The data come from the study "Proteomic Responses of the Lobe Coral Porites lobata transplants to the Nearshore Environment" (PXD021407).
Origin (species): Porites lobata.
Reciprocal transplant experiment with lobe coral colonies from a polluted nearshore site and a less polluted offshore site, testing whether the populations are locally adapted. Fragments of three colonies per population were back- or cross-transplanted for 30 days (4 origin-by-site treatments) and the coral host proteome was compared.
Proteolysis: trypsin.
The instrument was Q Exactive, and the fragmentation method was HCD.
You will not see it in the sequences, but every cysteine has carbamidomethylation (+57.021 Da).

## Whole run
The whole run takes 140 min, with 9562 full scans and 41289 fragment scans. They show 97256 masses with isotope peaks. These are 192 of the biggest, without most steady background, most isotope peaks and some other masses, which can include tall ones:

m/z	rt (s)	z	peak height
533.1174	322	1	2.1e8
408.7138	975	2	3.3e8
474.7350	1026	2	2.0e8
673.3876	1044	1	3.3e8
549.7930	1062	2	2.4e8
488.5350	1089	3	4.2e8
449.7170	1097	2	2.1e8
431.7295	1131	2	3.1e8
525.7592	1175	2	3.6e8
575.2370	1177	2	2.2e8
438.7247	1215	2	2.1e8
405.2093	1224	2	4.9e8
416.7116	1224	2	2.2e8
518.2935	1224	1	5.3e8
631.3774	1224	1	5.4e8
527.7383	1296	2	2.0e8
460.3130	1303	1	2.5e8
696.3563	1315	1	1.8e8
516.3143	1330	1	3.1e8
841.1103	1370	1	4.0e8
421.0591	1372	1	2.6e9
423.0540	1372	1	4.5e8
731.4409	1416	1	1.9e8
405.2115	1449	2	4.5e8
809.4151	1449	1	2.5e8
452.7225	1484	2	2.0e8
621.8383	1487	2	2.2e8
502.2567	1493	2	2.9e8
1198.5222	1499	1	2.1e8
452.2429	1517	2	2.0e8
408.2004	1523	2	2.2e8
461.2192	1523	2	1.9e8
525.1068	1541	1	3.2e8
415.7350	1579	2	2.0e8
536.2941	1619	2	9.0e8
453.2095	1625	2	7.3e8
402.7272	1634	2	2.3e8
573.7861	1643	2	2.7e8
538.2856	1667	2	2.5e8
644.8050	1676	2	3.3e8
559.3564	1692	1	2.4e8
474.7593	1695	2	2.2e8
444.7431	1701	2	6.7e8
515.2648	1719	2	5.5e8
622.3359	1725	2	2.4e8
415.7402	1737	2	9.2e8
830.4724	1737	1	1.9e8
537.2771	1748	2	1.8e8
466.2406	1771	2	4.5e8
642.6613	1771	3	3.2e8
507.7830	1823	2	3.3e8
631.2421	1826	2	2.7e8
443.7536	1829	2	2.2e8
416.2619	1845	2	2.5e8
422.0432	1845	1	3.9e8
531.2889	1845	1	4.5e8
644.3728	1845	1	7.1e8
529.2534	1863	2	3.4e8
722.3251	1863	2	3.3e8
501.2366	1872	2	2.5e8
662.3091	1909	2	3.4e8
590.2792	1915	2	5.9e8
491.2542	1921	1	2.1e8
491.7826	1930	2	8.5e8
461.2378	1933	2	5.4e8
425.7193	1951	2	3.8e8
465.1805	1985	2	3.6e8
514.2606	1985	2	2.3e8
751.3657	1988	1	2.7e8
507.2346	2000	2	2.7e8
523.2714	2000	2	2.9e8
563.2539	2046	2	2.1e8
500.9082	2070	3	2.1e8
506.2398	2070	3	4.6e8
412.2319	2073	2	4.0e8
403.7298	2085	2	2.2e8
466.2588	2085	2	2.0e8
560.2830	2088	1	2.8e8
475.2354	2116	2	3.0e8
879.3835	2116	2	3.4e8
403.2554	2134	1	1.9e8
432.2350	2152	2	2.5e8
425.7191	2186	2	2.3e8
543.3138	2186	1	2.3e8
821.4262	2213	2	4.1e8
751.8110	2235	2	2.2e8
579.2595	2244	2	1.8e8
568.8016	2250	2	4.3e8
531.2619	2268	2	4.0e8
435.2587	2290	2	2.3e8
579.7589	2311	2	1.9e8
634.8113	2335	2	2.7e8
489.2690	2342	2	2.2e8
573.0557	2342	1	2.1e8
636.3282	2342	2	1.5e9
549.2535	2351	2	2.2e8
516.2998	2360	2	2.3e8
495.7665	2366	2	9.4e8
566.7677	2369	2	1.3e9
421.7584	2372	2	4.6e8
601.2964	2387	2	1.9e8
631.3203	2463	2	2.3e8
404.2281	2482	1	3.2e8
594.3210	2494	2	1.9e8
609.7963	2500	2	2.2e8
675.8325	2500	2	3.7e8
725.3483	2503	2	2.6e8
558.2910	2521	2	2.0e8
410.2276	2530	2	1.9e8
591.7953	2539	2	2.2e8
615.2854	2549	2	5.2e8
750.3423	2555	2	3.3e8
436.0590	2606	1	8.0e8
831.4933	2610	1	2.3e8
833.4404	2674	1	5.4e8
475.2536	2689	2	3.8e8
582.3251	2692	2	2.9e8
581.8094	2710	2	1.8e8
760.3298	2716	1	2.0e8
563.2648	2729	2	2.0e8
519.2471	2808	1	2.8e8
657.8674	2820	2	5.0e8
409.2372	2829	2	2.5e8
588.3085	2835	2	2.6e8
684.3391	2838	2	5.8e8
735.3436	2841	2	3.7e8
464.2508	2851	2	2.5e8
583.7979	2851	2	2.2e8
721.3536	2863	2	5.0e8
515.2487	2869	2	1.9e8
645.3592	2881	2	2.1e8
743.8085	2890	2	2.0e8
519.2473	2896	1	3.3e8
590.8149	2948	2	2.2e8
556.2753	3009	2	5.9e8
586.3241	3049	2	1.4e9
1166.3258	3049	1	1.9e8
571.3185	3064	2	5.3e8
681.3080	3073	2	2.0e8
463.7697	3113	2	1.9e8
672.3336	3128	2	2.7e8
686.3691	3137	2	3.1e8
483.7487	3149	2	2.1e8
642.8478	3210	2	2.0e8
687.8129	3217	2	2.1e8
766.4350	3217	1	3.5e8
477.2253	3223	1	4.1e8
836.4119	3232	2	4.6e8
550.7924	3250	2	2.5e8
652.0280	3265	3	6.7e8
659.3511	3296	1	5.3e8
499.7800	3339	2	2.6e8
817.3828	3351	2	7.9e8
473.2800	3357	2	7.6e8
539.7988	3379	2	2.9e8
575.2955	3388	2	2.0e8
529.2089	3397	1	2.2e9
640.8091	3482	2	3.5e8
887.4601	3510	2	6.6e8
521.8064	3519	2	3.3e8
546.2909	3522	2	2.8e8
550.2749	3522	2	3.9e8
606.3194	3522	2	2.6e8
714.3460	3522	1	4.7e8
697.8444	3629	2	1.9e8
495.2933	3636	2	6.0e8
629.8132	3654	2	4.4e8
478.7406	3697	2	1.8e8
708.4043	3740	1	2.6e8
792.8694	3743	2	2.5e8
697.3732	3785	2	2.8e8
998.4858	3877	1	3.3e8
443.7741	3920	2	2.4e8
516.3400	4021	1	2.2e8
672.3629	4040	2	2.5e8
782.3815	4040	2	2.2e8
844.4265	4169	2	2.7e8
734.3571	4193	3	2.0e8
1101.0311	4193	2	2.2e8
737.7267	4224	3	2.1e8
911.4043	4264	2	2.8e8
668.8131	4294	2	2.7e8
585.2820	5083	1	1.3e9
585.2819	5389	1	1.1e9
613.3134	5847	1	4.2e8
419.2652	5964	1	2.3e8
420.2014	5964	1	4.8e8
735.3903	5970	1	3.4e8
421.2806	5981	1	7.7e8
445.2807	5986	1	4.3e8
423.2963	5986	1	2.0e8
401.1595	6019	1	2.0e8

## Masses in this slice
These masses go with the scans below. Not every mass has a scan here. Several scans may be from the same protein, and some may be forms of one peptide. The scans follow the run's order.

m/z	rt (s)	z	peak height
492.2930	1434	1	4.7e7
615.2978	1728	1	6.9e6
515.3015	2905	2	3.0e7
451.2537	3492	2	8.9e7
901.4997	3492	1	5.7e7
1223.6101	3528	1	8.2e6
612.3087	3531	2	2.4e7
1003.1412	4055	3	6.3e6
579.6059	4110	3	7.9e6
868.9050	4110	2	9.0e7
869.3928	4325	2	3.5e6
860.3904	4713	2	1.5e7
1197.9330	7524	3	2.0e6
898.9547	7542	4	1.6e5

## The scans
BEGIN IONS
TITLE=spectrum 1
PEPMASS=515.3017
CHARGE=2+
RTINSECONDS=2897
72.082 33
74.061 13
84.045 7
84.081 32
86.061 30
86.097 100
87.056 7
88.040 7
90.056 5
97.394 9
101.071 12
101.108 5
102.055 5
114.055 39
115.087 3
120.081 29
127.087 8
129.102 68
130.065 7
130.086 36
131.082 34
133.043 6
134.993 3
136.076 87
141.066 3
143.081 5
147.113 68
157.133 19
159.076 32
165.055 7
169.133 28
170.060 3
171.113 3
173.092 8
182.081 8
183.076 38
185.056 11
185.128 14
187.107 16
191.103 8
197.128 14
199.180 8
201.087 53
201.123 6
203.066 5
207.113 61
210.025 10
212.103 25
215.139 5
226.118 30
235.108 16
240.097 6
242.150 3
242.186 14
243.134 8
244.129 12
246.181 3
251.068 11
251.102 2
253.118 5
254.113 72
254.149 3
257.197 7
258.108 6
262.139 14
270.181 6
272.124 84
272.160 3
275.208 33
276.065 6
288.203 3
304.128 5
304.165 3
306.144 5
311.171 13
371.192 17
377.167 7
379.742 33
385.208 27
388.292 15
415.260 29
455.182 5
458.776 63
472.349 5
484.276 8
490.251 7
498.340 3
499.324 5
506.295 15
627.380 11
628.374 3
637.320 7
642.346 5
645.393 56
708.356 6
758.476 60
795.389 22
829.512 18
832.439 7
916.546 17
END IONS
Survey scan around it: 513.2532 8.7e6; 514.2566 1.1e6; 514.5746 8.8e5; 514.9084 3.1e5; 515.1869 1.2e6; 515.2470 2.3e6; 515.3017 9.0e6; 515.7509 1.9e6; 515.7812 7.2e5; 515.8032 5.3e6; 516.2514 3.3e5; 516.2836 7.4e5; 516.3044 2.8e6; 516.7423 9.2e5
Peaks accounted for:
147.113  y1+ +K
275.208  y2+ +K
388.292  y3+ +L
645.393  y5+ +EQ
758.476  y6+ +L
379.742  y6++
829.512  y7+ +A
415.260  y7++
916.546  y8+ +S
458.776  y8++
114.055  b1+ +[+42.0106]-A
201.087  b2+ +S
272.124  b3+ +A
385.208  b4+ +L
129.102  y1-H2O+
130.086  y1-NH3+
257.197  y2-H2O+
498.340  y4-H2O+
499.324  y4-NH3+
627.380  y5-H2O+
183.076  b2-H2O+
254.113  b3-H2O+
86.061  a1+
173.092  a2+
244.129  a3+
506.295  prec-H2O++
131.082  int. SA-CO
141.066  int. SA-H2O
157.133  int. AL-CO
159.076  int. SA
185.128  int. AL
215.139  int. LE-CO
240.097  int. EQ-H2O
242.150  int. QL
242.186  int. LK
243.134  int. LE
254.149  int. SAL-H2O
258.108  int. EQ
272.160  int. SAL
371.192  int. LEQ
484.276  int. LEQL
84.045  Imm-E-H2O
84.081  Imm-K-NH3
86.097  Imm-L/I
101.071  Imm-Q
101.108  Imm-K
102.055  Imm-E
Likeliest peptide: [+42.0106]-ASALEQLKK
Probability correct: 99%
Source protein: Transaldolase (PLOB_00024972, A0ABN8MVQ3)
Further peaks fit a co-eluting peptide: AYSAFLDDK, 2+, precursor 515.25. Ions: b2+ 235.108, y2+ 262.139, y3+ 377.167, y4+ 490.251, y5+ 637.320, y6+ 708.356, y7+ 795.389

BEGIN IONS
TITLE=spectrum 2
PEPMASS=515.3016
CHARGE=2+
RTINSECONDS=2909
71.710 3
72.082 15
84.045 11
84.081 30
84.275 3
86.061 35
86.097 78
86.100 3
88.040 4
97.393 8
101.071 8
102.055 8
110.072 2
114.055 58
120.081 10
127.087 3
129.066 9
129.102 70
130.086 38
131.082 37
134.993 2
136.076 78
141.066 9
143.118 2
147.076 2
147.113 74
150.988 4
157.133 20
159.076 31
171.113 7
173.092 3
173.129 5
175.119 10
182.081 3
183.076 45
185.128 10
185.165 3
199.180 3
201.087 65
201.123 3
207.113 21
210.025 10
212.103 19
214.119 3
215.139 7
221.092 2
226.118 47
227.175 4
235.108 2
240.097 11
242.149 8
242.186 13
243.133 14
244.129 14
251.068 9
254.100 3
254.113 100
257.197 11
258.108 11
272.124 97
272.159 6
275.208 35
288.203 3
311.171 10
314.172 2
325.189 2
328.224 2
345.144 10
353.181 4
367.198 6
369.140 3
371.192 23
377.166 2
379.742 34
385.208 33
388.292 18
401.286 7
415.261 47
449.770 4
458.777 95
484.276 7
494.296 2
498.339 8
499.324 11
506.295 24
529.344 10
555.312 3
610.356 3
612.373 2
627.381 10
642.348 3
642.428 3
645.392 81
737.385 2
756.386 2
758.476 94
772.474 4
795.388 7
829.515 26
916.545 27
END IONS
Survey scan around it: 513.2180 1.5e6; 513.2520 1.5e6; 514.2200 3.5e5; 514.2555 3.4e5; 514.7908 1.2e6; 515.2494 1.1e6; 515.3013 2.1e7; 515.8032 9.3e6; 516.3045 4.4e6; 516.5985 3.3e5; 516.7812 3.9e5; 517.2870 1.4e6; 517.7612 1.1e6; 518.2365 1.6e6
Same precursor as scan 1 and at about the same time. Shared peaks include scan 1's y3+, y5+, y6+, y6++, y7+, y7++, y8+ and y8++.
Peaks accounted for:
147.113  y1+ +K
275.208  y2+ +K
388.292  y3+ +L
645.392  y5+ +EQ
758.476  y6+ +L
379.742  y6++
829.515  y7+ +A
415.261  y7++
916.545  y8+ +S
458.777  y8++
114.055  b1+ +[+42.0106]-A
201.087  b2+ +S
272.124  b3+ +A
385.208  b4+ +L
129.102  y1-H2O+
130.086  y1-NH3+
257.197  y2-H2O+
498.339  y4-H2O+
499.324  y4-NH3+
627.381  y5-H2O+
449.770  y8-H2O++
183.076  b2-H2O+
254.113  b3-H2O+
367.198  b4-H2O+
737.385  b7-H2O+
86.061  a1+
173.092  a2+
244.129  a3+
506.295  prec-H2O++
131.082  int. SA-CO
141.066  int. SA-H2O
157.133  int. AL-CO
159.076  int. SA
185.128  int. AL
215.139  int. LE-CO
240.097  int. EQ-H2O
242.149  int. QL
242.186  int. LK
243.133  int. LE
258.108  int. EQ
272.159  int. SAL
314.172  int. ALE
353.181  int. LEQ-H2O
371.192  int. LEQ
484.276  int. LEQL
84.045  Imm-E-H2O
84.081  Imm-K-NH3
86.097  Imm-L/I
101.071  Imm-Q
102.055  Imm-E
Likeliest peptide: [+42.0106]-ASALEQLKK
Probability correct: 99%
Source protein: Transaldolase (PLOB_00024972, A0ABN8MVQ3)

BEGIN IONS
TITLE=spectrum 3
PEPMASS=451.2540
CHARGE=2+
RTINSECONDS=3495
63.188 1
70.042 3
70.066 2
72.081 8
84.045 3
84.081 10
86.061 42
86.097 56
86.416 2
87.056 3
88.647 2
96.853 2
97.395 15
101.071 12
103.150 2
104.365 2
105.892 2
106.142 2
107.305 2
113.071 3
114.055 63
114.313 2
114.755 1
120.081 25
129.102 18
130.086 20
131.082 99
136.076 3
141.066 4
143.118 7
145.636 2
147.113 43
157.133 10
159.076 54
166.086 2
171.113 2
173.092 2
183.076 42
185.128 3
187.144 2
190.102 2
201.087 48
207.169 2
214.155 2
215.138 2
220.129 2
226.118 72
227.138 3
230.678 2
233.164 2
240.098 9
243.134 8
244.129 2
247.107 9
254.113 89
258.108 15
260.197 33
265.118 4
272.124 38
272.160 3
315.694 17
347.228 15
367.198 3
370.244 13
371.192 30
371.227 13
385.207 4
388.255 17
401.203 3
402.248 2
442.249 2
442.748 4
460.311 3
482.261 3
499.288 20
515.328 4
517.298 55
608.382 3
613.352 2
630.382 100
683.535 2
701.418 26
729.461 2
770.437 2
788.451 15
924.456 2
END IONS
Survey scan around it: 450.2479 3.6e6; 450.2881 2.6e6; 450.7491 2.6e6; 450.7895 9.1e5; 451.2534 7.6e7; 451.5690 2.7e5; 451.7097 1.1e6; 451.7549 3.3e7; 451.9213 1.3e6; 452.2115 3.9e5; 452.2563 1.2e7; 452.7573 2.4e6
Compared with scan 2, this peptide measures about 128.10 Da lighter. The peaks in common include that scan's b1+, b2+, b3+, b4+ and y1+. Shifted by that mass, divided by the ion's charge: scan 2's y3+ to 260.197 (y2+ here), y5+ to 517.298 (y4+ here), y6+ to 630.382 (y5+ here), y6++ to 315.694 (y5++ here), y7+ to 701.418 (y6+ here).
Peaks accounted for:
147.113  y1+ +K
260.197  y2+ +L
388.255  y3+ +Q
517.298  y4+ +E
630.382  y5+ +L
315.694  y5++
701.418  y6+ +A
788.451  y7+ +S
114.055  b1+ +[+42.0106]-A
201.087  b2+ +S
272.124  b3+ +A
385.207  b4+ +L
129.102  y1-H2O+
130.086  y1-NH3+
370.244  y3-H2O+
371.227  y3-NH3+
499.288  y4-H2O+
613.352  y5-NH3+
770.437  y7-H2O+
183.076  b2-H2O+
254.113  b3-H2O+
367.198  b4-H2O+
86.061  a1+
173.092  a2+
244.129  a3+
442.249  prec-H2O++
131.082  int. SA-CO
141.066  int. SA-H2O
157.133  int. AL-CO
159.076  int. SA
185.128  int. AL
215.138  int. LE-CO
240.098  int. EQ-H2O
243.134  int. LE
258.108  int. EQ
272.160  int. SAL
371.192  int. LEQ
401.203  int. SALE
84.045  Imm-E-H2O
84.081  Imm-K-NH3
86.097  Imm-L/I
101.071  Imm-Q
Likeliest peptide: [+42.0106]-ASALEQLK
Probability correct: 99%
Source protein: Transaldolase (PLOB_00024972, A0ABN8MVQ3)

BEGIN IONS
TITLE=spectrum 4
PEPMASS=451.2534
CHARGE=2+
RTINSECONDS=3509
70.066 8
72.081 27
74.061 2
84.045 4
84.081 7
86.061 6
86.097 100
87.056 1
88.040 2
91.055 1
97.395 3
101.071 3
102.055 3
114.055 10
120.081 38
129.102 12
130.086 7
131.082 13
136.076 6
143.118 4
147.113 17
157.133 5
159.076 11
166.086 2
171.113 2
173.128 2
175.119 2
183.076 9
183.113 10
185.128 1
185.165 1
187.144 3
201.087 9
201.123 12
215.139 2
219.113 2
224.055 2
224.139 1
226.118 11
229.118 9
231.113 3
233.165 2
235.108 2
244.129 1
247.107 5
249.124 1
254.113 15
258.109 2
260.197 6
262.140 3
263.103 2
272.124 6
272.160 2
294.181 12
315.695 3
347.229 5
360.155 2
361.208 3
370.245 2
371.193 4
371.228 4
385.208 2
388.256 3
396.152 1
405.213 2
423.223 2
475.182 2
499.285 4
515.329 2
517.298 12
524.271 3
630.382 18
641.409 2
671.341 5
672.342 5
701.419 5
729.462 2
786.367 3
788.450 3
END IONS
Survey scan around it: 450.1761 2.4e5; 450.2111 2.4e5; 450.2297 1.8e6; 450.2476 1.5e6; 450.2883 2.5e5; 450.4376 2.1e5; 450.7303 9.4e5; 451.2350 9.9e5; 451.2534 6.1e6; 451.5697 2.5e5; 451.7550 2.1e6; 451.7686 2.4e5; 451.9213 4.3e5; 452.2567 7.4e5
The same precursor as scan 3 and at about the same time. The peaks in common include that scan's y1+, y2+, y3+, y4+, y5+, y5++, y6+ and y7+.
Peaks accounted for:
147.113  y1+ +K
260.197  y2+ +L
388.256  y3+ +Q
517.298  y4+ +E
630.382  y5+ +L
315.695  y5++
701.419  y6+ +A
788.450  y7+ +S
114.055  b1+ +[+42.0106]-A
201.087  b2+ +S
272.124  b3+ +A
385.208  b4+ +L
129.102  y1-H2O+
130.086  y1-NH3+
370.245  y3-H2O+
371.228  y3-NH3+
499.285  y4-H2O+
183.076  b2-H2O+
254.113  b3-H2O+
86.061  a1+
244.129  a3+
131.082  int. SA-CO
157.133  int. AL-CO
159.076  int. SA
185.128  int. AL
258.109  int. EQ
272.160  int. SAL
371.193  int. LEQ
84.045  Imm-E-H2O
84.081  Imm-K-NH3
86.097  Imm-L/I
101.071  Imm-Q
102.055  Imm-E
Likeliest peptide: [+42.0106]-ASALEQLK
Probability correct: 99%
Source protein: Transaldolase (PLOB_00024972, A0ABN8MVQ3)

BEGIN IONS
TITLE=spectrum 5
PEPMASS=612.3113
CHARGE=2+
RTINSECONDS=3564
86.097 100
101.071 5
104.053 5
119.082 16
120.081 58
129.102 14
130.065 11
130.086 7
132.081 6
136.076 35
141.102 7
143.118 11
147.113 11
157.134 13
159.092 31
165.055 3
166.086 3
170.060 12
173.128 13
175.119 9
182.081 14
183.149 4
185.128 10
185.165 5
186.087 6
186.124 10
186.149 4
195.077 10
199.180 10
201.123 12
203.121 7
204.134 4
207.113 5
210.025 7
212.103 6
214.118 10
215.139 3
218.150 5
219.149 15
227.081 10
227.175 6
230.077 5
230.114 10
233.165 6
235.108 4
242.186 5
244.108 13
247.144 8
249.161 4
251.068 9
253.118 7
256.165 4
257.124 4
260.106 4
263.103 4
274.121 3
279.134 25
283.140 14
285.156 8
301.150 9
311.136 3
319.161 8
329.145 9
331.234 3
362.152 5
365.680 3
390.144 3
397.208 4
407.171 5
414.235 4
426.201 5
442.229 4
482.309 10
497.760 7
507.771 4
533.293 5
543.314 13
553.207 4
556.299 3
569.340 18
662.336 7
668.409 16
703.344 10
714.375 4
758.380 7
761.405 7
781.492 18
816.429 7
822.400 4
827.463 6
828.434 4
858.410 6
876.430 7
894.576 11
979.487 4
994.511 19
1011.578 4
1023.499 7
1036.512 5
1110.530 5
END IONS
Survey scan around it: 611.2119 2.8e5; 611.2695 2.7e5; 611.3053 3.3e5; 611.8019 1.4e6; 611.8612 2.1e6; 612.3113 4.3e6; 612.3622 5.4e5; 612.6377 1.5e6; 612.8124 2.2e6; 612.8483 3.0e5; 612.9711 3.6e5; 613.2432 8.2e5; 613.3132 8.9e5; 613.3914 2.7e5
Peaks accounted for:
147.113  y1+ +K
533.293  y5+
662.336  y6+ +E
761.405  y7+ +V
876.430  y8+ +D
1023.499  y9+ +F
1110.530  y10+ +S
201.123  b2+ +LS
129.102  y1-H2O+
130.086  y1-NH3+
173.128  a2+
86.097  Imm-L/I
120.081  Imm-F
Likeliest peptide: LSFDVEGSIEK
Probability correct: 99%
Source protein: Transaldolase (PLOB_00024972, A0ABN8MVQ3)
Further peaks fit a co-eluting peptide: WGYICPDIAK, 2+, precursor 611.80. Ions: y2+ 218.150, b2+ 244.108, y3+ 331.234, b3+ 407.171, y5+ 543.314, y6+ 703.344, y7+ 816.429, y8+ 979.487, y9+ 1036.512

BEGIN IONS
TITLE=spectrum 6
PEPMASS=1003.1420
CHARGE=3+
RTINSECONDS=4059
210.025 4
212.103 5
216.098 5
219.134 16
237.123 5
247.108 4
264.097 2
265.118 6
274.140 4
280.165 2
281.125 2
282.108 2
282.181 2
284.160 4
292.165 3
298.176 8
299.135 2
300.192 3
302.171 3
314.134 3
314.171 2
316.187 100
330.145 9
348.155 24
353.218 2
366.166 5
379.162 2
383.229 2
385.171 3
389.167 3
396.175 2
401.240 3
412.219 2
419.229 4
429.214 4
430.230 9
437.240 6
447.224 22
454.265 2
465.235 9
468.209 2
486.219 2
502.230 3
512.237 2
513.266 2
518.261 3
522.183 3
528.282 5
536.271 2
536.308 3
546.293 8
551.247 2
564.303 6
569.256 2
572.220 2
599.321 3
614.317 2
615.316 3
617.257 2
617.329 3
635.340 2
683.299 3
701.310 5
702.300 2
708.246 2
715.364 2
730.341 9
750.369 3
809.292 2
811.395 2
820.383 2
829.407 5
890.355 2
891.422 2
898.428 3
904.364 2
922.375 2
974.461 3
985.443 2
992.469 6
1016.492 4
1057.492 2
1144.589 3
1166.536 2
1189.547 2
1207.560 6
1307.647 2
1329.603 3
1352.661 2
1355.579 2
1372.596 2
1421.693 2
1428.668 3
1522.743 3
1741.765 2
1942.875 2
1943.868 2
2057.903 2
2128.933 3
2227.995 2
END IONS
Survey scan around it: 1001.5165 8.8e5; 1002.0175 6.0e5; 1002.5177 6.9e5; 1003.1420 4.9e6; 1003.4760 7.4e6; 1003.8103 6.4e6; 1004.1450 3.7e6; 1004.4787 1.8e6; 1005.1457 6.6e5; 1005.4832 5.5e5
Peaks accounted for:
219.134  y2+ +SL
316.187  y3+ +P
430.230  y4+ +N
1016.492  y10+
1144.589  y11+ +K
1307.647  y12+ +Y
1522.743  y14+ +SQ
1057.492  y19++
265.118  b2+ +YT
366.166  b3+ +T
465.235  b4+ +V
564.303  b5+ +V
635.340  b6+ +A
750.369  b7+ +D
1372.596  b13+
298.176  y3-H2O+
412.219  y4-H2O+
513.266  y5-H2O+
614.317  y6-H2O+
247.108  b2-H2O+
348.155  b3-H2O+
447.224  b4-H2O+
546.293  b5-H2O+
617.329  b6-H2O+
237.123  a2+
437.240  a4+
536.308  a5+
212.103  int. NP
216.098  int. SQ
274.140  int. ATT
281.125  int. NPS-H2O
282.181  int. TVV-H2O
284.160  int. TTV-H2O
292.165  int. YK
299.135  int. NPS
300.192  int. TVV
302.171  int. TTV
314.134  int. PTD
379.162  int. SQY
385.171  int. PTDA
389.167  int. TDAT
401.240  int. TTVV
486.219  int. PTDAT
Likeliest peptide: YTTVVADSGDFDTISQYKPTDATTNPSL
Probability correct: 99%
Source protein: Transaldolase (PLOB_00024972, A0ABN8MVQ3)

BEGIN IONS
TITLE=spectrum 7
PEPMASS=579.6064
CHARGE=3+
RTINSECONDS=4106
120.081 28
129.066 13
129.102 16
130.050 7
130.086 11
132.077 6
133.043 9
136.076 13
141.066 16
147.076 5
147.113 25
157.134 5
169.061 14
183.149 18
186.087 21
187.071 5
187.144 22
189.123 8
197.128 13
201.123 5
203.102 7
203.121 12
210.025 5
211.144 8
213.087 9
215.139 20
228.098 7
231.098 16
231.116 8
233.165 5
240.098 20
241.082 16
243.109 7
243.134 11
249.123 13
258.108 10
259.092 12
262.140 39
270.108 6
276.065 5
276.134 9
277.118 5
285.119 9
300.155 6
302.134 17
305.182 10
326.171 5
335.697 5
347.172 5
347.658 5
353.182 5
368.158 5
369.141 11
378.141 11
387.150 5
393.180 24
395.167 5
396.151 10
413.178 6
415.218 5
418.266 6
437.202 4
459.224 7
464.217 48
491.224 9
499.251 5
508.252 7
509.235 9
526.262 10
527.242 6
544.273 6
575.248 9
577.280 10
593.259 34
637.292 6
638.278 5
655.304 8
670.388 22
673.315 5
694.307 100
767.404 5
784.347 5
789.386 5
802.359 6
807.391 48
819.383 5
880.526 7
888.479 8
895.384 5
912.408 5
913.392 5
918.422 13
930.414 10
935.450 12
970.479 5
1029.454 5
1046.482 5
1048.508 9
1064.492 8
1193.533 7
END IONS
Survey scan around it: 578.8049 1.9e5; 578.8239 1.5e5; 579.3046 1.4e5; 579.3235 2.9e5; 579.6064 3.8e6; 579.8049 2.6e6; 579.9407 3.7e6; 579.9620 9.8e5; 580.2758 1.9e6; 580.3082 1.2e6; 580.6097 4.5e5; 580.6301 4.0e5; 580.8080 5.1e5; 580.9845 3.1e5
Peaks accounted for:
147.113  y1+ +K
262.140  y2+ +D
393.180  y3+ +M
464.217  y4+ +A
593.259  y5+ +E
694.307  y6+ +T
347.658  y6++
807.391  y7+ +L
935.450  y8+ +Q
1064.492  y9+ +E
1193.533  y10+ +E
186.087  b2+ +AN
243.109  b3+ +G
544.273  b6+ +STL
673.315  b7+ +E
802.359  b8+ +E
930.414  b9+ +Q
129.102  y1-H2O+
130.086  y1-NH3+
575.248  y5-H2O+
789.386  y7-H2O+
918.422  y8-NH3+
459.224  y8-H2O++
1046.482  y9-H2O+
169.061  b2-NH3+
413.178  b5-H2O+
526.262  b6-H2O+
527.242  b6-NH3+
655.304  b7-H2O+
784.347  b8-H2O+
912.408  b9-H2O+
913.392  b9-NH3+
187.144  int. TL-CO
197.128  int. TL-H2O
203.102  int. TE-CO
213.087  int. TE-H2O
215.139  int. TL
231.098  int. TE
240.098  int. EQ-H2O
241.082  int. EE-H2O
243.134  int. LE
258.108  int. EQ
259.092  int. EE
302.134  int. TEA
369.141  int. EEQ-H2O
387.150  int. EEQ
415.218  int. LTEA
Likeliest peptide: ANGSTLEEQLTEAMDK
Probability correct: 99%
Source protein: Transaldolase (PLOB_00024972, A0ABN8MVQ3)

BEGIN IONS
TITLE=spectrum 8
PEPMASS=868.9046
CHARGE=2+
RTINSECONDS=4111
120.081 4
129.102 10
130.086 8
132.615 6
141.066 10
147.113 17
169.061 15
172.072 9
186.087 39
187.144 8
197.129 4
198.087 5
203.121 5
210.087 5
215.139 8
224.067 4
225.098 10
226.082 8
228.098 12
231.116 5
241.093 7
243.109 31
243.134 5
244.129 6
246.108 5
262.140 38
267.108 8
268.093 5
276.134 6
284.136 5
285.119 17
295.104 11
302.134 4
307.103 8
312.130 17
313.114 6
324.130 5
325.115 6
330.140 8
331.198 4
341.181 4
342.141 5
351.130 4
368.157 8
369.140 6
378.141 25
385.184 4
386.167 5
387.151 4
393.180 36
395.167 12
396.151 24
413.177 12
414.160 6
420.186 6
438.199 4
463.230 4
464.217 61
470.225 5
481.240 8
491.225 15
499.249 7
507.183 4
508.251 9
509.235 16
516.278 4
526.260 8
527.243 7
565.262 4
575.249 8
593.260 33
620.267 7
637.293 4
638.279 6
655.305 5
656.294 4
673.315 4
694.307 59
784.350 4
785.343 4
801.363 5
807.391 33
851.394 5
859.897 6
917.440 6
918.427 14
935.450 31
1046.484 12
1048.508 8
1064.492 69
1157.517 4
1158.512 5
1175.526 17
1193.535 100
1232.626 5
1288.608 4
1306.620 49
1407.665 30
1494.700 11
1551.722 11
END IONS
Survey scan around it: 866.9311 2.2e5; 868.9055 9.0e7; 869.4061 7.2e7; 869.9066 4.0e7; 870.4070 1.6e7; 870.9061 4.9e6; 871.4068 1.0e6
Same neutral mass as scan 7, in a different charge state and at about the same time. Shared peaks include scan 7's y3+, y4+, y5+, y6+, y7+, y8+, y9+ and y10+.
Peaks accounted for:
147.113  y1+ +K
262.140  y2+ +D
393.180  y3+ +M
464.217  y4+ +A
593.260  y5+ +E
694.307  y6+ +T
807.391  y7+ +L
935.450  y8+ +Q
1064.492  y9+ +E
1193.535  y10+ +E
1306.620  y11+ +L
1407.665  y12+ +T
1494.700  y13+ +S
1551.722  y14+ +G
186.087  b2+ +AN
243.109  b3+ +G
330.140  b4+ +S
673.315  b7+ +TLE
129.102  y1-H2O+
130.086  y1-NH3+
244.129  y2-H2O+
575.249  y5-H2O+
917.440  y8-H2O+
918.427  y8-NH3+
1046.484  y9-H2O+
1175.526  y10-H2O+
1288.608  y11-H2O+
169.061  b2-NH3+
225.098  b3-H2O+
226.082  b3-NH3+
312.130  b4-H2O+
313.114  b4-NH3+
413.177  b5-H2O+
414.160  b5-NH3+
526.260  b6-H2O+
527.243  b6-NH3+
655.305  b7-H2O+
656.294  b7-NH3+
784.350  b8-H2O+
859.897  prec-H2O++
172.072  int. NG
187.144  int. TL-CO
197.129  int. TL-H2O
215.139  int. TL
228.098  int. GST-H2O
243.134  int. LE
246.108  int. GST
302.134  int. TEA
369.140  int. EEQ-H2O
387.151  int. EEQ
Likeliest peptide: ANGSTLEEQLTEAMDK
Probability correct: 99%
Source protein: Transaldolase (PLOB_00024972, A0ABN8MVQ3)

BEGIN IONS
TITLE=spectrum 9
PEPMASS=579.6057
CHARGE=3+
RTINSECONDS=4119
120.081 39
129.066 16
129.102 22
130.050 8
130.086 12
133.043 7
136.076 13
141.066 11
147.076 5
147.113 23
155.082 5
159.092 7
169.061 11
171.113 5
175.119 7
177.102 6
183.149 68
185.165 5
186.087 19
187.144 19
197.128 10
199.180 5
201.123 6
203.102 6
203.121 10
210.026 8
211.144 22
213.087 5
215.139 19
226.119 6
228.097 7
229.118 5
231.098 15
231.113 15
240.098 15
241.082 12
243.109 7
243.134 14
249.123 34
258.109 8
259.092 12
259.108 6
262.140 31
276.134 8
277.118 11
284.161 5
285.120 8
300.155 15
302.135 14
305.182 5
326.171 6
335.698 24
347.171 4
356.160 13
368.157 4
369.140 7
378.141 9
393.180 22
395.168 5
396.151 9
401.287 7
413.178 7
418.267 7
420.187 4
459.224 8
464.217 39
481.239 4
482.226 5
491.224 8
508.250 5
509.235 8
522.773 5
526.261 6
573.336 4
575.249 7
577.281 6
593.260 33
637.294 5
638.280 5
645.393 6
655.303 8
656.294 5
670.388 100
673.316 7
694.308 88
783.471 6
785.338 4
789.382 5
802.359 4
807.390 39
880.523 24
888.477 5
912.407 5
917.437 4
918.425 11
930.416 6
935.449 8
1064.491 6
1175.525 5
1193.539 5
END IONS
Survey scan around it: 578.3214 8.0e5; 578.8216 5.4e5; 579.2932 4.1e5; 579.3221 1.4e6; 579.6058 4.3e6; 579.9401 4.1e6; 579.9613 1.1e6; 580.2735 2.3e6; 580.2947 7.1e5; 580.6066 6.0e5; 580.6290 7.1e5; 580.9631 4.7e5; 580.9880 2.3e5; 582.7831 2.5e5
Same neutral mass as scan 8, in a different charge state and at about the same time. Shared peaks include scan 8's y3+, y4+, y5+, y6+, y7+, y8+, y9+ and y10+.
Peaks accounted for:
147.113  y1+ +K
262.140  y2+ +D
393.180  y3+ +M
464.217  y4+ +A
593.260  y5+ +E
694.308  y6+ +T
807.390  y7+ +L
935.449  y8+ +Q
1064.491  y9+ +E
1193.539  y10+ +E
186.087  b2+ +AN
243.109  b3+ +G
673.316  b7+
802.359  b8+ +E
930.416  b9+ +Q
129.102  y1-H2O+
130.086  y1-NH3+
575.249  y5-H2O+
789.382  y7-H2O+
917.437  y8-H2O+
918.425  y8-NH3+
459.224  y8-H2O++
1175.525  y10-H2O+
169.061  b2-NH3+
413.178  b5-H2O+
526.261  b6-H2O+
655.303  b7-H2O+
656.294  b7-NH3+
785.338  b8-NH3+
912.407  b9-H2O+
302.135  int. TEA
Likeliest peptide: ANGSTLEEQLTEAMDK
Probability correct: 99%
Source protein: Transaldolase (PLOB_00024972, A0ABN8MVQ3)

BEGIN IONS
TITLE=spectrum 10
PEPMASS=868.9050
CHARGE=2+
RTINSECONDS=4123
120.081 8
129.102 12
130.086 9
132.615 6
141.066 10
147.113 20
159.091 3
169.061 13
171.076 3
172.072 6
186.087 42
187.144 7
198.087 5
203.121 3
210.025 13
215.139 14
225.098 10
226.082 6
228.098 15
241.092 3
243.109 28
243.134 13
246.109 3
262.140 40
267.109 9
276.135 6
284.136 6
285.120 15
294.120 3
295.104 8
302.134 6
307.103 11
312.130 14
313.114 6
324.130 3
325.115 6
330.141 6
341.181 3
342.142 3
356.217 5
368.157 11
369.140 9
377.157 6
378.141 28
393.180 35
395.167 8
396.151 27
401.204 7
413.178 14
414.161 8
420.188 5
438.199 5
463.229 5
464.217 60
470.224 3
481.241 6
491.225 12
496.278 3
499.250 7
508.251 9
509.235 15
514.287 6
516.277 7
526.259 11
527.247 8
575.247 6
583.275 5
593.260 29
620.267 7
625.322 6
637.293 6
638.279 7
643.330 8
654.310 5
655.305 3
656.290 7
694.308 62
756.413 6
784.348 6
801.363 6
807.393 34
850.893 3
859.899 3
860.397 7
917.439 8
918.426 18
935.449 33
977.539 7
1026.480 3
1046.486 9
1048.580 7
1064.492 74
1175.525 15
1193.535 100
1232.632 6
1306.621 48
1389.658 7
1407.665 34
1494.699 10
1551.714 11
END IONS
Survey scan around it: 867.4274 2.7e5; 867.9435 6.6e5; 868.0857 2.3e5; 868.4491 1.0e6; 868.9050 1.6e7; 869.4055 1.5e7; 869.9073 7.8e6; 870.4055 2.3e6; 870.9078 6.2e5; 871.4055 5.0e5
The same neutral mass as scan 9, at another charge and at about the same time. Recurring here: scan 9's y3+, y4+, y5+, y6+, y7+, y8+, y9+ and y10+.
Peaks accounted for:
147.113  y1+ +K
262.140  y2+ +D
393.180  y3+ +M
464.217  y4+ +A
593.260  y5+ +E
694.308  y6+ +T
807.393  y7+ +L
935.449  y8+ +Q
1064.492  y9+ +E
1193.535  y10+ +E
1306.621  y11+ +L
1407.665  y12+ +T
1494.699  y13+ +S
1551.714  y14+ +G
186.087  b2+ +AN
243.109  b3+ +G
330.141  b4+ +S
129.102  y1-H2O+
130.086  y1-NH3+
575.247  y5-H2O+
917.439  y8-H2O+
918.426  y8-NH3+
1046.486  y9-H2O+
1175.525  y10-H2O+
1389.658  y12-H2O+
169.061  b2-NH3+
225.098  b3-H2O+
226.082  b3-NH3+
312.130  b4-H2O+
313.114  b4-NH3+
413.178  b5-H2O+
414.161  b5-NH3+
526.259  b6-H2O+
527.247  b6-NH3+
655.305  b7-H2O+
656.290  b7-NH3+
784.348  b8-H2O+
1026.480  b10-NH3+
859.899  prec-H2O++
860.397  prec-NH3++
172.072  int. NG
187.144  int. TL-CO
215.139  int. TL
228.098  int. GST-H2O
243.134  int. LE
246.109  int. GST
302.134  int. TEA
Likeliest peptide: ANGSTLEEQLTEAMDK
Probability correct: 99%
Source protein: Transaldolase (PLOB_00024972, A0ABN8MVQ3)

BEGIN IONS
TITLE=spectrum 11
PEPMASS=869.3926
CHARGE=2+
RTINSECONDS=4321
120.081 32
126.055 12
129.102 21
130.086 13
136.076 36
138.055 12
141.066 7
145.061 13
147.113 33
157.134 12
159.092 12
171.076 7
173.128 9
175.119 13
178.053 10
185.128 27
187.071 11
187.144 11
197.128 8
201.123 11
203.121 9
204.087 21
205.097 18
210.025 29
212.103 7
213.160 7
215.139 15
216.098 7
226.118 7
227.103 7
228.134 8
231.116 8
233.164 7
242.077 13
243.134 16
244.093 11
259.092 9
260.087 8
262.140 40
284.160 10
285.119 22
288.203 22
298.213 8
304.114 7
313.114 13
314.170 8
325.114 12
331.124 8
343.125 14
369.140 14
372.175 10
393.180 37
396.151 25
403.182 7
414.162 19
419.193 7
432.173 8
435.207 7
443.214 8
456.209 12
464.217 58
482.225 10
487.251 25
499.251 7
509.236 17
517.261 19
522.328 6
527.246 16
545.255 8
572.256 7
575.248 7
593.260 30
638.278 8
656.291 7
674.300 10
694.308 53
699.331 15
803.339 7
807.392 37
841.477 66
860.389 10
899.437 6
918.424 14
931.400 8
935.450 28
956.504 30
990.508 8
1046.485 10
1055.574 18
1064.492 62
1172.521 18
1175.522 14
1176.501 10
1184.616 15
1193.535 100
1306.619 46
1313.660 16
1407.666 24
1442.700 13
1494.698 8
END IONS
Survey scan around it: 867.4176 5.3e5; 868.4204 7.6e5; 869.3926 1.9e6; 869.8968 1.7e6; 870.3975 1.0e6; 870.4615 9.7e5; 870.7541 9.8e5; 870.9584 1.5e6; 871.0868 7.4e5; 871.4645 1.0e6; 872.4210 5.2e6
Against scan 7, the neutral mass is about 0.97 Da heavier. Recurring here: scan 7's y3+, y4+, y5+, y6+, y7+, y8+, y9+ and y10+. Shifted by that mass: that scan's b6+ to 545.255, b7+ to 674.300, b8+ to 803.339, b9+ to 931.400.
Peaks accounted for:
147.113  y1+ +K
262.140  y2+ +D
393.180  y3+ +M
464.217  y4+ +A
593.260  y5+ +E
694.308  y6+ +T
807.392  y7+ +L
935.450  y8+ +Q
1064.492  y9+ +E
1193.535  y10+ +E
1306.619  y11+ +L
1407.666  y12+ +T
1494.698  y13+ +S
187.071  b2+ +AN[+0.9840]
244.093  b3+ +G
331.124  b4+ +S
432.173  b5+ +T
545.255  b6+ +L
674.300  b7+ +E
803.339  b8+ +E
931.400  b9+ +Q
129.102  y1-H2O+
130.086  y1-NH3+
575.248  y5-H2O+
918.424  y8-NH3+
1046.485  y9-H2O+
1175.522  y10-H2O+
1176.501  y10-NH3+
313.114  b4-H2O+
414.162  b5-H2O+
527.246  b6-H2O+
656.291  b7-H2O+
216.098  a3+
517.261  a6+
860.389  prec-H2O++
145.061  int. GS
187.144  int. TL-CO
197.128  int. TL-H2O
215.139  int. TL
242.077  int. N[+0.9840]GS-H2O
243.134  int. LE
259.092  int. EE
260.087  int. N[+0.9840]GS
372.175  int. LEE
Likeliest peptide: AN[+0.9840]GSTLEEQLTEAMDK
Probability correct: 98%
Source protein: Transaldolase (PLOB_00024972, A0ABN8MVQ3)

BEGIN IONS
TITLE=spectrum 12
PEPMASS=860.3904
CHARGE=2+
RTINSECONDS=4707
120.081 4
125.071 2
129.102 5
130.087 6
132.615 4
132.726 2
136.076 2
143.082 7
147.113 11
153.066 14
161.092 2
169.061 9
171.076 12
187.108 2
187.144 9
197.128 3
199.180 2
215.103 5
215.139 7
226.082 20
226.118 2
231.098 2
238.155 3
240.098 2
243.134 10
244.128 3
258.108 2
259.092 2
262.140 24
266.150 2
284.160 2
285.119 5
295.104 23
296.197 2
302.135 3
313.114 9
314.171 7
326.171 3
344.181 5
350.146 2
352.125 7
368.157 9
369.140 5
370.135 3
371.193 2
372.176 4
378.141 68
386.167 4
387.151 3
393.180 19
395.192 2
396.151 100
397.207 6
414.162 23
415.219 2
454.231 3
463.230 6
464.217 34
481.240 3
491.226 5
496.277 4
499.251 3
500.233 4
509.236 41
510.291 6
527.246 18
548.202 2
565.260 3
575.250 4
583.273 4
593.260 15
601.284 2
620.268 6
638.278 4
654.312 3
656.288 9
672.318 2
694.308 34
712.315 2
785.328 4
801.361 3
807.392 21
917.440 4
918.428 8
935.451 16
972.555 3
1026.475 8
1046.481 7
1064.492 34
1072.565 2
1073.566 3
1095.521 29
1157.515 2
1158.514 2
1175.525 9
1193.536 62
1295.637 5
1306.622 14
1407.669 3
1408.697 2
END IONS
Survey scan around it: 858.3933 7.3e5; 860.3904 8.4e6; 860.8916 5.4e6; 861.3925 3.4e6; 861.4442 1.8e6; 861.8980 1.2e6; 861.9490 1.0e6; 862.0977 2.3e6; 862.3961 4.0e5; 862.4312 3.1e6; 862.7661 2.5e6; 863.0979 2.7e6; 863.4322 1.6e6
Relative to scan 8, this peptide measures about 17.03 Da lighter. The peaks in common include scan 8's y5+, y6+, y7+, y8+, y9+, y10+, y11+ and y12+. Moved by the same mass: scan 8's b2+ to 169.061, b3+ to 226.082, b4+ to 313.114, b7+ to 656.288.
Peaks accounted for:
147.113  y1+ +K
262.140  y2+ +D
393.180  y3+ +M
464.217  y4+ +A
593.260  y5+ +E
694.308  y6+ +T
807.392  y7+ +L
935.451  y8+ +Q
1064.492  y9+ +E
1193.536  y10+ +E
1306.622  y11+ +L
1407.669  y12+ +T
169.061  b2+ +AN[-17.0265]
226.082  b3+ +G
313.114  b4+ +S
414.162  b5+ +T
527.246  b6+ +L
656.288  b7+ +E
785.328  b8+ +E
1026.475  b10+ +QL
129.102  y1-H2O+
130.087  y1-NH3+
244.128  y2-H2O+
575.250  y5-H2O+
917.440  y8-H2O+
918.428  y8-NH3+
1046.481  y9-H2O+
1175.525  y10-H2O+
295.104  b4-H2O+
396.151  b5-H2O+
509.236  b6-H2O+
638.278  b7-H2O+
285.119  a4+
386.167  a5+
499.251  a6+
187.144  int. TL-CO
197.128  int. TL-H2O
215.139  int. TL
231.098  int. TE
240.098  int. EQ-H2O
243.134  int. LE
258.108  int. EQ
259.092  int. EE
302.135  int. TEA
326.171  int. TLE-H2O
344.181  int. TLE
369.140  int. EEQ-H2O
371.193  int. EQL
372.176  int. LEE
387.151  int. EEQ
415.219  int. LTEA
500.233  int. LEEQ
Likeliest peptide: AN[-17.0265]GSTLEEQLTEAMDK
Probability correct: 75%
Source protein: Transaldolase (PLOB_00024972, A0ABN8MVQ3), if the peptide is right

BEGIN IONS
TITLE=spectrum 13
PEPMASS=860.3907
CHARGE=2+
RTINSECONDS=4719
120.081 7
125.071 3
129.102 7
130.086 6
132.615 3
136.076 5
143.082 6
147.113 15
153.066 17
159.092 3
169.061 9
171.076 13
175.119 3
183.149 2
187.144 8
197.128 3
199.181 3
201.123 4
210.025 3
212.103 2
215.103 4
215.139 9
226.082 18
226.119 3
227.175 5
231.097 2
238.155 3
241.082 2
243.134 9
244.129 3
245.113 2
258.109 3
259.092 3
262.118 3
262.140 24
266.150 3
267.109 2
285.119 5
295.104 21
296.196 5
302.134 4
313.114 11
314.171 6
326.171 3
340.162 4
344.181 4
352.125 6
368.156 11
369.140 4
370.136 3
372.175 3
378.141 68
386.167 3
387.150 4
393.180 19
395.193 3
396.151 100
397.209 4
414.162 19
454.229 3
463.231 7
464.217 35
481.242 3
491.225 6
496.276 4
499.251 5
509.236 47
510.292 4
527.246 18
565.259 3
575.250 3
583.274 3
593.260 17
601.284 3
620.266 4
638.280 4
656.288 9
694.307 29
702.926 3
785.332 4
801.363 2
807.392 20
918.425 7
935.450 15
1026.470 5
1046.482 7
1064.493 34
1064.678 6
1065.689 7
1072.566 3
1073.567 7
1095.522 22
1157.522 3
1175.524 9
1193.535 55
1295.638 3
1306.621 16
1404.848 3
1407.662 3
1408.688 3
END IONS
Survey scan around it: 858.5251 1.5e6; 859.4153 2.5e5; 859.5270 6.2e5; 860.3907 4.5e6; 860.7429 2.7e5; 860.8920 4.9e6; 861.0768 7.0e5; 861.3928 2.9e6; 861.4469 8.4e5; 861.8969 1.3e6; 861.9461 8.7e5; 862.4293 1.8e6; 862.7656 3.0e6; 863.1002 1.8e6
Compared with scan 8, this peptide measures about 17.03 Da lighter. Recurring here: that scan's y5+, y6+, y7+, y8+, y9+, y10+, y11+ and y12+. Moved by the same mass: that scan's b2+ to 169.061, b3+ to 226.082, b4+ to 313.114, b7+ to 656.288.
Peaks accounted for:
147.113  y1+ +K
262.140  y2+ +D
393.180  y3+ +M
464.217  y4+ +A
593.260  y5+ +E
694.307  y6+ +T
807.392  y7+ +L
935.450  y8+ +Q
1064.493  y9+ +E
1193.535  y10+ +E
1306.621  y11+ +L
1407.662  y12+ +T
169.061  b2+ +AN[-17.0265]
226.082  b3+ +G
313.114  b4+ +S
414.162  b5+ +T
527.246  b6+ +L
656.288  b7+ +E
785.332  b8+ +E
1026.470  b10+ +QL
129.102  y1-H2O+
130.086  y1-NH3+
244.129  y2-H2O+
245.113  y2-NH3+
575.250  y5-H2O+
918.425  y8-NH3+
1046.482  y9-H2O+
1175.524  y10-H2O+
295.104  b4-H2O+
396.151  b5-H2O+
509.236  b6-H2O+
638.280  b7-H2O+
285.119  a4+
386.167  a5+
499.251  a6+
187.144  int. TL-CO
197.128  int. TL-H2O
215.139  int. TL
231.097  int. TE
241.082  int. EE-H2O
243.134  int. LE
258.109  int. EQ
259.092  int. EE
302.134  int. TEA
326.171  int. TLE-H2O
344.181  int. TLE
369.140  int. EEQ-H2O
372.175  int. LEE
387.150  int. EEQ
Likeliest peptide: AN[-17.0265]GSTLEEQLTEAMDK
Probability correct: 75%
Source protein: Transaldolase (PLOB_00024972, A0ABN8MVQ3), if the peptide is right

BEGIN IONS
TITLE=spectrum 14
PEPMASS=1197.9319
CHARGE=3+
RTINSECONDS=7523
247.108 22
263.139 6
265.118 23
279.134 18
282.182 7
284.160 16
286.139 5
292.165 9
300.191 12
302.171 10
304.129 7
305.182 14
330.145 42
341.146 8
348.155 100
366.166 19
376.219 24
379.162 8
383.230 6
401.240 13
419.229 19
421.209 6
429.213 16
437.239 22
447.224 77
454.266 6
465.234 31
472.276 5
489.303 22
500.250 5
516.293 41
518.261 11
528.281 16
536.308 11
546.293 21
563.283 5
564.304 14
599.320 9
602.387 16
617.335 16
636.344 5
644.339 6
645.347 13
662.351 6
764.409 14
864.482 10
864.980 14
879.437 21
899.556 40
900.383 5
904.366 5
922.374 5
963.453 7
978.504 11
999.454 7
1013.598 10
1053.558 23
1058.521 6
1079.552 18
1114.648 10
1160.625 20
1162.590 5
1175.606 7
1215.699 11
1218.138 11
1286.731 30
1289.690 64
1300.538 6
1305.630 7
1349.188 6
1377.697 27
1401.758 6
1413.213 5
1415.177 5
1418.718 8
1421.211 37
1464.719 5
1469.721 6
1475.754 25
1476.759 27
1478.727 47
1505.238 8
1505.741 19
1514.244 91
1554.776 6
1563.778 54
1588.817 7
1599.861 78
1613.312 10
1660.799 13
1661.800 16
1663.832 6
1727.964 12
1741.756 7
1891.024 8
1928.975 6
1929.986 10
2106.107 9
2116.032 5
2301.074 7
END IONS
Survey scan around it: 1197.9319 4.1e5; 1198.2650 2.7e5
Peaks accounted for:
305.182  y3+ +ASK
376.219  y4+ +A
489.303  y5+ +L
602.387  y6+ +L
899.556  y9+ +PSL
1013.598  y10+ +N
1114.648  y11+ +T
1215.699  y12+ +T
1286.731  y13+ +A
1401.758  y14+ +D
1599.861  y16+ +PT
1727.964  y17+ +K
864.482  y17++
1891.024  y18+ +Y
2106.107  y20+ +SQ
1053.558  y20++
1160.625  y22++ +TI
1218.138  y23++ +D
1349.188  y25++ +DF
1377.697  y26++ +G
1421.211  y27++ +S
1478.727  y28++ +D
1514.244  y29++ +A
1563.778  y30++ +V
1613.312  y31++ +V
1663.832  y32++ +T
265.118  b2+ +YT
366.166  b3+ +T
465.234  b4+ +V
564.304  b5+ +V
472.276  y5-NH3+
1469.721  y28-H2O++
1505.238  y29-H2O++
1505.741  y29-NH3++
1554.776  y30-H2O++
247.108  b2-H2O+
348.155  b3-H2O+
447.224  b4-H2O+
546.293  b5-H2O+
617.335  b6-H2O+
437.239  a4+
536.308  a5+
282.182  int. TVV-H2O
284.160  int. TTV-H2O
286.139  int. VAD
292.165  int. YK
300.191  int. TVV
302.171  int. TTV
379.162  int. SQY
401.240  int. TTVV
864.980  y17++ isotope
Likeliest peptide: YTTVVADSGDFDTISQYKPTDATTNPSLLLAASK as its M+1 isotope
Probability correct: 99%
Source protein: Transaldolase (PLOB_00024972, A0ABN8MVQ3)

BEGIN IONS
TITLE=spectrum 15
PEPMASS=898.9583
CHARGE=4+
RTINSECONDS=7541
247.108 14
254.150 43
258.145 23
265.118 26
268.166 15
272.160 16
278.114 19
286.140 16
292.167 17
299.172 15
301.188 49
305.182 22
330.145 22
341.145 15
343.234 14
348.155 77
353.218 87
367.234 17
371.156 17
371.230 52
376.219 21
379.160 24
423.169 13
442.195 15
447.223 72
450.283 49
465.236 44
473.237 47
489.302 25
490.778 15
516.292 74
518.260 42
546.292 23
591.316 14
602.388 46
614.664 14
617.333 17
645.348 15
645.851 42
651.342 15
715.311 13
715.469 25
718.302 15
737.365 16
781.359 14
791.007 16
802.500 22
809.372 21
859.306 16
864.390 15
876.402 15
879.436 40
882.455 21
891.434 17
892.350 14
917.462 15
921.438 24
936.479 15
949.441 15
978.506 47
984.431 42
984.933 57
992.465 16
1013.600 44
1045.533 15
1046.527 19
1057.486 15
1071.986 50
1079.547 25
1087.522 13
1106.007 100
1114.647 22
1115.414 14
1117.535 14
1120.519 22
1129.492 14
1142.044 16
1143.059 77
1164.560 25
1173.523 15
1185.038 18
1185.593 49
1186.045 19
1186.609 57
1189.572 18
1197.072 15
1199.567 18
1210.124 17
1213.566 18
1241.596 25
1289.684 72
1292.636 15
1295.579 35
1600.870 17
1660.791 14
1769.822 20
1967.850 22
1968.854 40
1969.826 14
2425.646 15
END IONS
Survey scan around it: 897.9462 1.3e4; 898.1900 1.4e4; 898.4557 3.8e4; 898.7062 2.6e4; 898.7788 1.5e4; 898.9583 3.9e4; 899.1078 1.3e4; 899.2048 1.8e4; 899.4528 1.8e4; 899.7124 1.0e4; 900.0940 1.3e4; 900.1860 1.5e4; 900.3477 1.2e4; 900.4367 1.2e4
Peaks accounted for:
305.182  y3+ +ASK
376.219  y4+ +A
489.302  y5+ +L
602.388  y6+ +L
715.469  y7+ +L
802.500  y8+ +S
450.283  y9++ +P
1013.600  y10+ +N
1114.647  y11+ +T
265.118  b2+ +YT
465.236  b4+ +TV
247.108  b2-H2O+
348.155  b3-H2O+
447.223  b4-H2O+
546.292  b5-H2O+
617.333  b6-H2O+
876.402  b9-H2O+
286.140  int. VAD
371.230  int. TVVA
379.160  int. SQY
Likeliest peptide: YTTVVADSGDFDTISQYKPTDATTNPSLLLAASK as its M+2 isotope
Probability correct: 90%
Source protein: Transaldolase (PLOB_00024972, A0ABN8MVQ3)

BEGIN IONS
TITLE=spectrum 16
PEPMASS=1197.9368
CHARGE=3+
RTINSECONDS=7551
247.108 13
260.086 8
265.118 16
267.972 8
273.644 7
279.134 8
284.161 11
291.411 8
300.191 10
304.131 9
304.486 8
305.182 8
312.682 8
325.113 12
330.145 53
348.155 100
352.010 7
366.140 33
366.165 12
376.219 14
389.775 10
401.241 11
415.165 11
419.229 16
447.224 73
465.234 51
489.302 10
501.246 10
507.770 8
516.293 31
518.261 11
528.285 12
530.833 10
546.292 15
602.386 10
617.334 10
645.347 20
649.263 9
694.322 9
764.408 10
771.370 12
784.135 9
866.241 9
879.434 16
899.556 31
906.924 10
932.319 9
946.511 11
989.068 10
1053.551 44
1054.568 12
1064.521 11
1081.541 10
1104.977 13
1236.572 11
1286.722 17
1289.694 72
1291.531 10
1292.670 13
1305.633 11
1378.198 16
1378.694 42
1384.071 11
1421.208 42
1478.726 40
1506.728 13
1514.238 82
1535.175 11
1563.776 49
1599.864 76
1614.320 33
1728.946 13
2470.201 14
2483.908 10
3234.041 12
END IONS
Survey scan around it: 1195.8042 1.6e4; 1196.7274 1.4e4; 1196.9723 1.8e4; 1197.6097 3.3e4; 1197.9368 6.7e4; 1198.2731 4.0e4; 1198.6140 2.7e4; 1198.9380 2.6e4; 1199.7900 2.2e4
Peaks accounted for:
305.182  y3+ +ASK
376.219  y4+ +A
489.302  y5+ +L
602.386  y6+ +L
899.556  y9+ +PSL
1286.722  y13+
1599.864  y16+ +PTD
1053.551  y20++
1421.208  y27++
1478.726  y28++ +D
1514.238  y29++ +A
1563.776  y30++ +V
265.118  b2+ +YT
366.165  b3+ +T
465.234  b4+ +V
247.108  b2-H2O+
348.155  b3-H2O+
447.224  b4-H2O+
546.292  b5-H2O+
617.334  b6-H2O+
260.086  int. DSG
300.191  int. TVV
401.241  int. TTVV
Likeliest peptide: YTTVVADSGDFDTISQYKPTDATTNPSLLLAASK as its M+1 isotope
Probability correct: 90%
Source protein: Transaldolase (PLOB_00024972, A0ABN8MVQ3)

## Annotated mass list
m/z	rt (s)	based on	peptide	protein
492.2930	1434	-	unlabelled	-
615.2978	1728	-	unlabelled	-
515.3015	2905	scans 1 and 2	[+42.0106]-ASALEQLKK	Transaldolase (A0ABN8MVQ3)
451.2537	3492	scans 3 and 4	[+42.0106]-ASALEQLK	Transaldolase (A0ABN8MVQ3)
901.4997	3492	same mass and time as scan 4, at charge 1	[+42.0106]-ASALEQLK	Transaldolase (A0ABN8MVQ3)
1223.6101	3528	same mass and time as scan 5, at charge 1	LSFDVEGSIEK	Transaldolase (A0ABN8MVQ3)
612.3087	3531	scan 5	LSFDVEGSIEK	Transaldolase (A0ABN8MVQ3)
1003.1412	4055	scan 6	YTTVVADSGDFDTISQYKPTDATTNPSL	Transaldolase (A0ABN8MVQ3)
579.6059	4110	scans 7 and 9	ANGSTLEEQLTEAMDK	Transaldolase (A0ABN8MVQ3)
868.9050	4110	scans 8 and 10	ANGSTLEEQLTEAMDK	Transaldolase (A0ABN8MVQ3)
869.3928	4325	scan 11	AN[+0.9840]GSTLEEQLTEAMDK	Transaldolase (A0ABN8MVQ3)
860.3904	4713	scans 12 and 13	AN[-17.0265]GSTLEEQLTEAMDK (uncertain)	Transaldolase (A0ABN8MVQ3), if the peptide is right
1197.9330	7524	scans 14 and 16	YTTVVADSGDFDTISQYKPTDATTNPSLLLAASK as its M+1 isotope	Transaldolase (A0ABN8MVQ3)
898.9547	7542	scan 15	YTTVVADSGDFDTISQYKPTDATTNPSLLLAASK as its M+2 isotope	Transaldolase (A0ABN8MVQ3)

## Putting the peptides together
- Scans 1, 2, 3, 4, 5, 6, 7, 8, 9, 10, 11, 14, 15 and 16: 6 peptides of Transaldolase (PLOB_00024972, A0ABN8MVQ3). These scans cover residues 2-44, 61-76 and 101-111 of its 322 residues. Scans 12 and 13 may belong here too.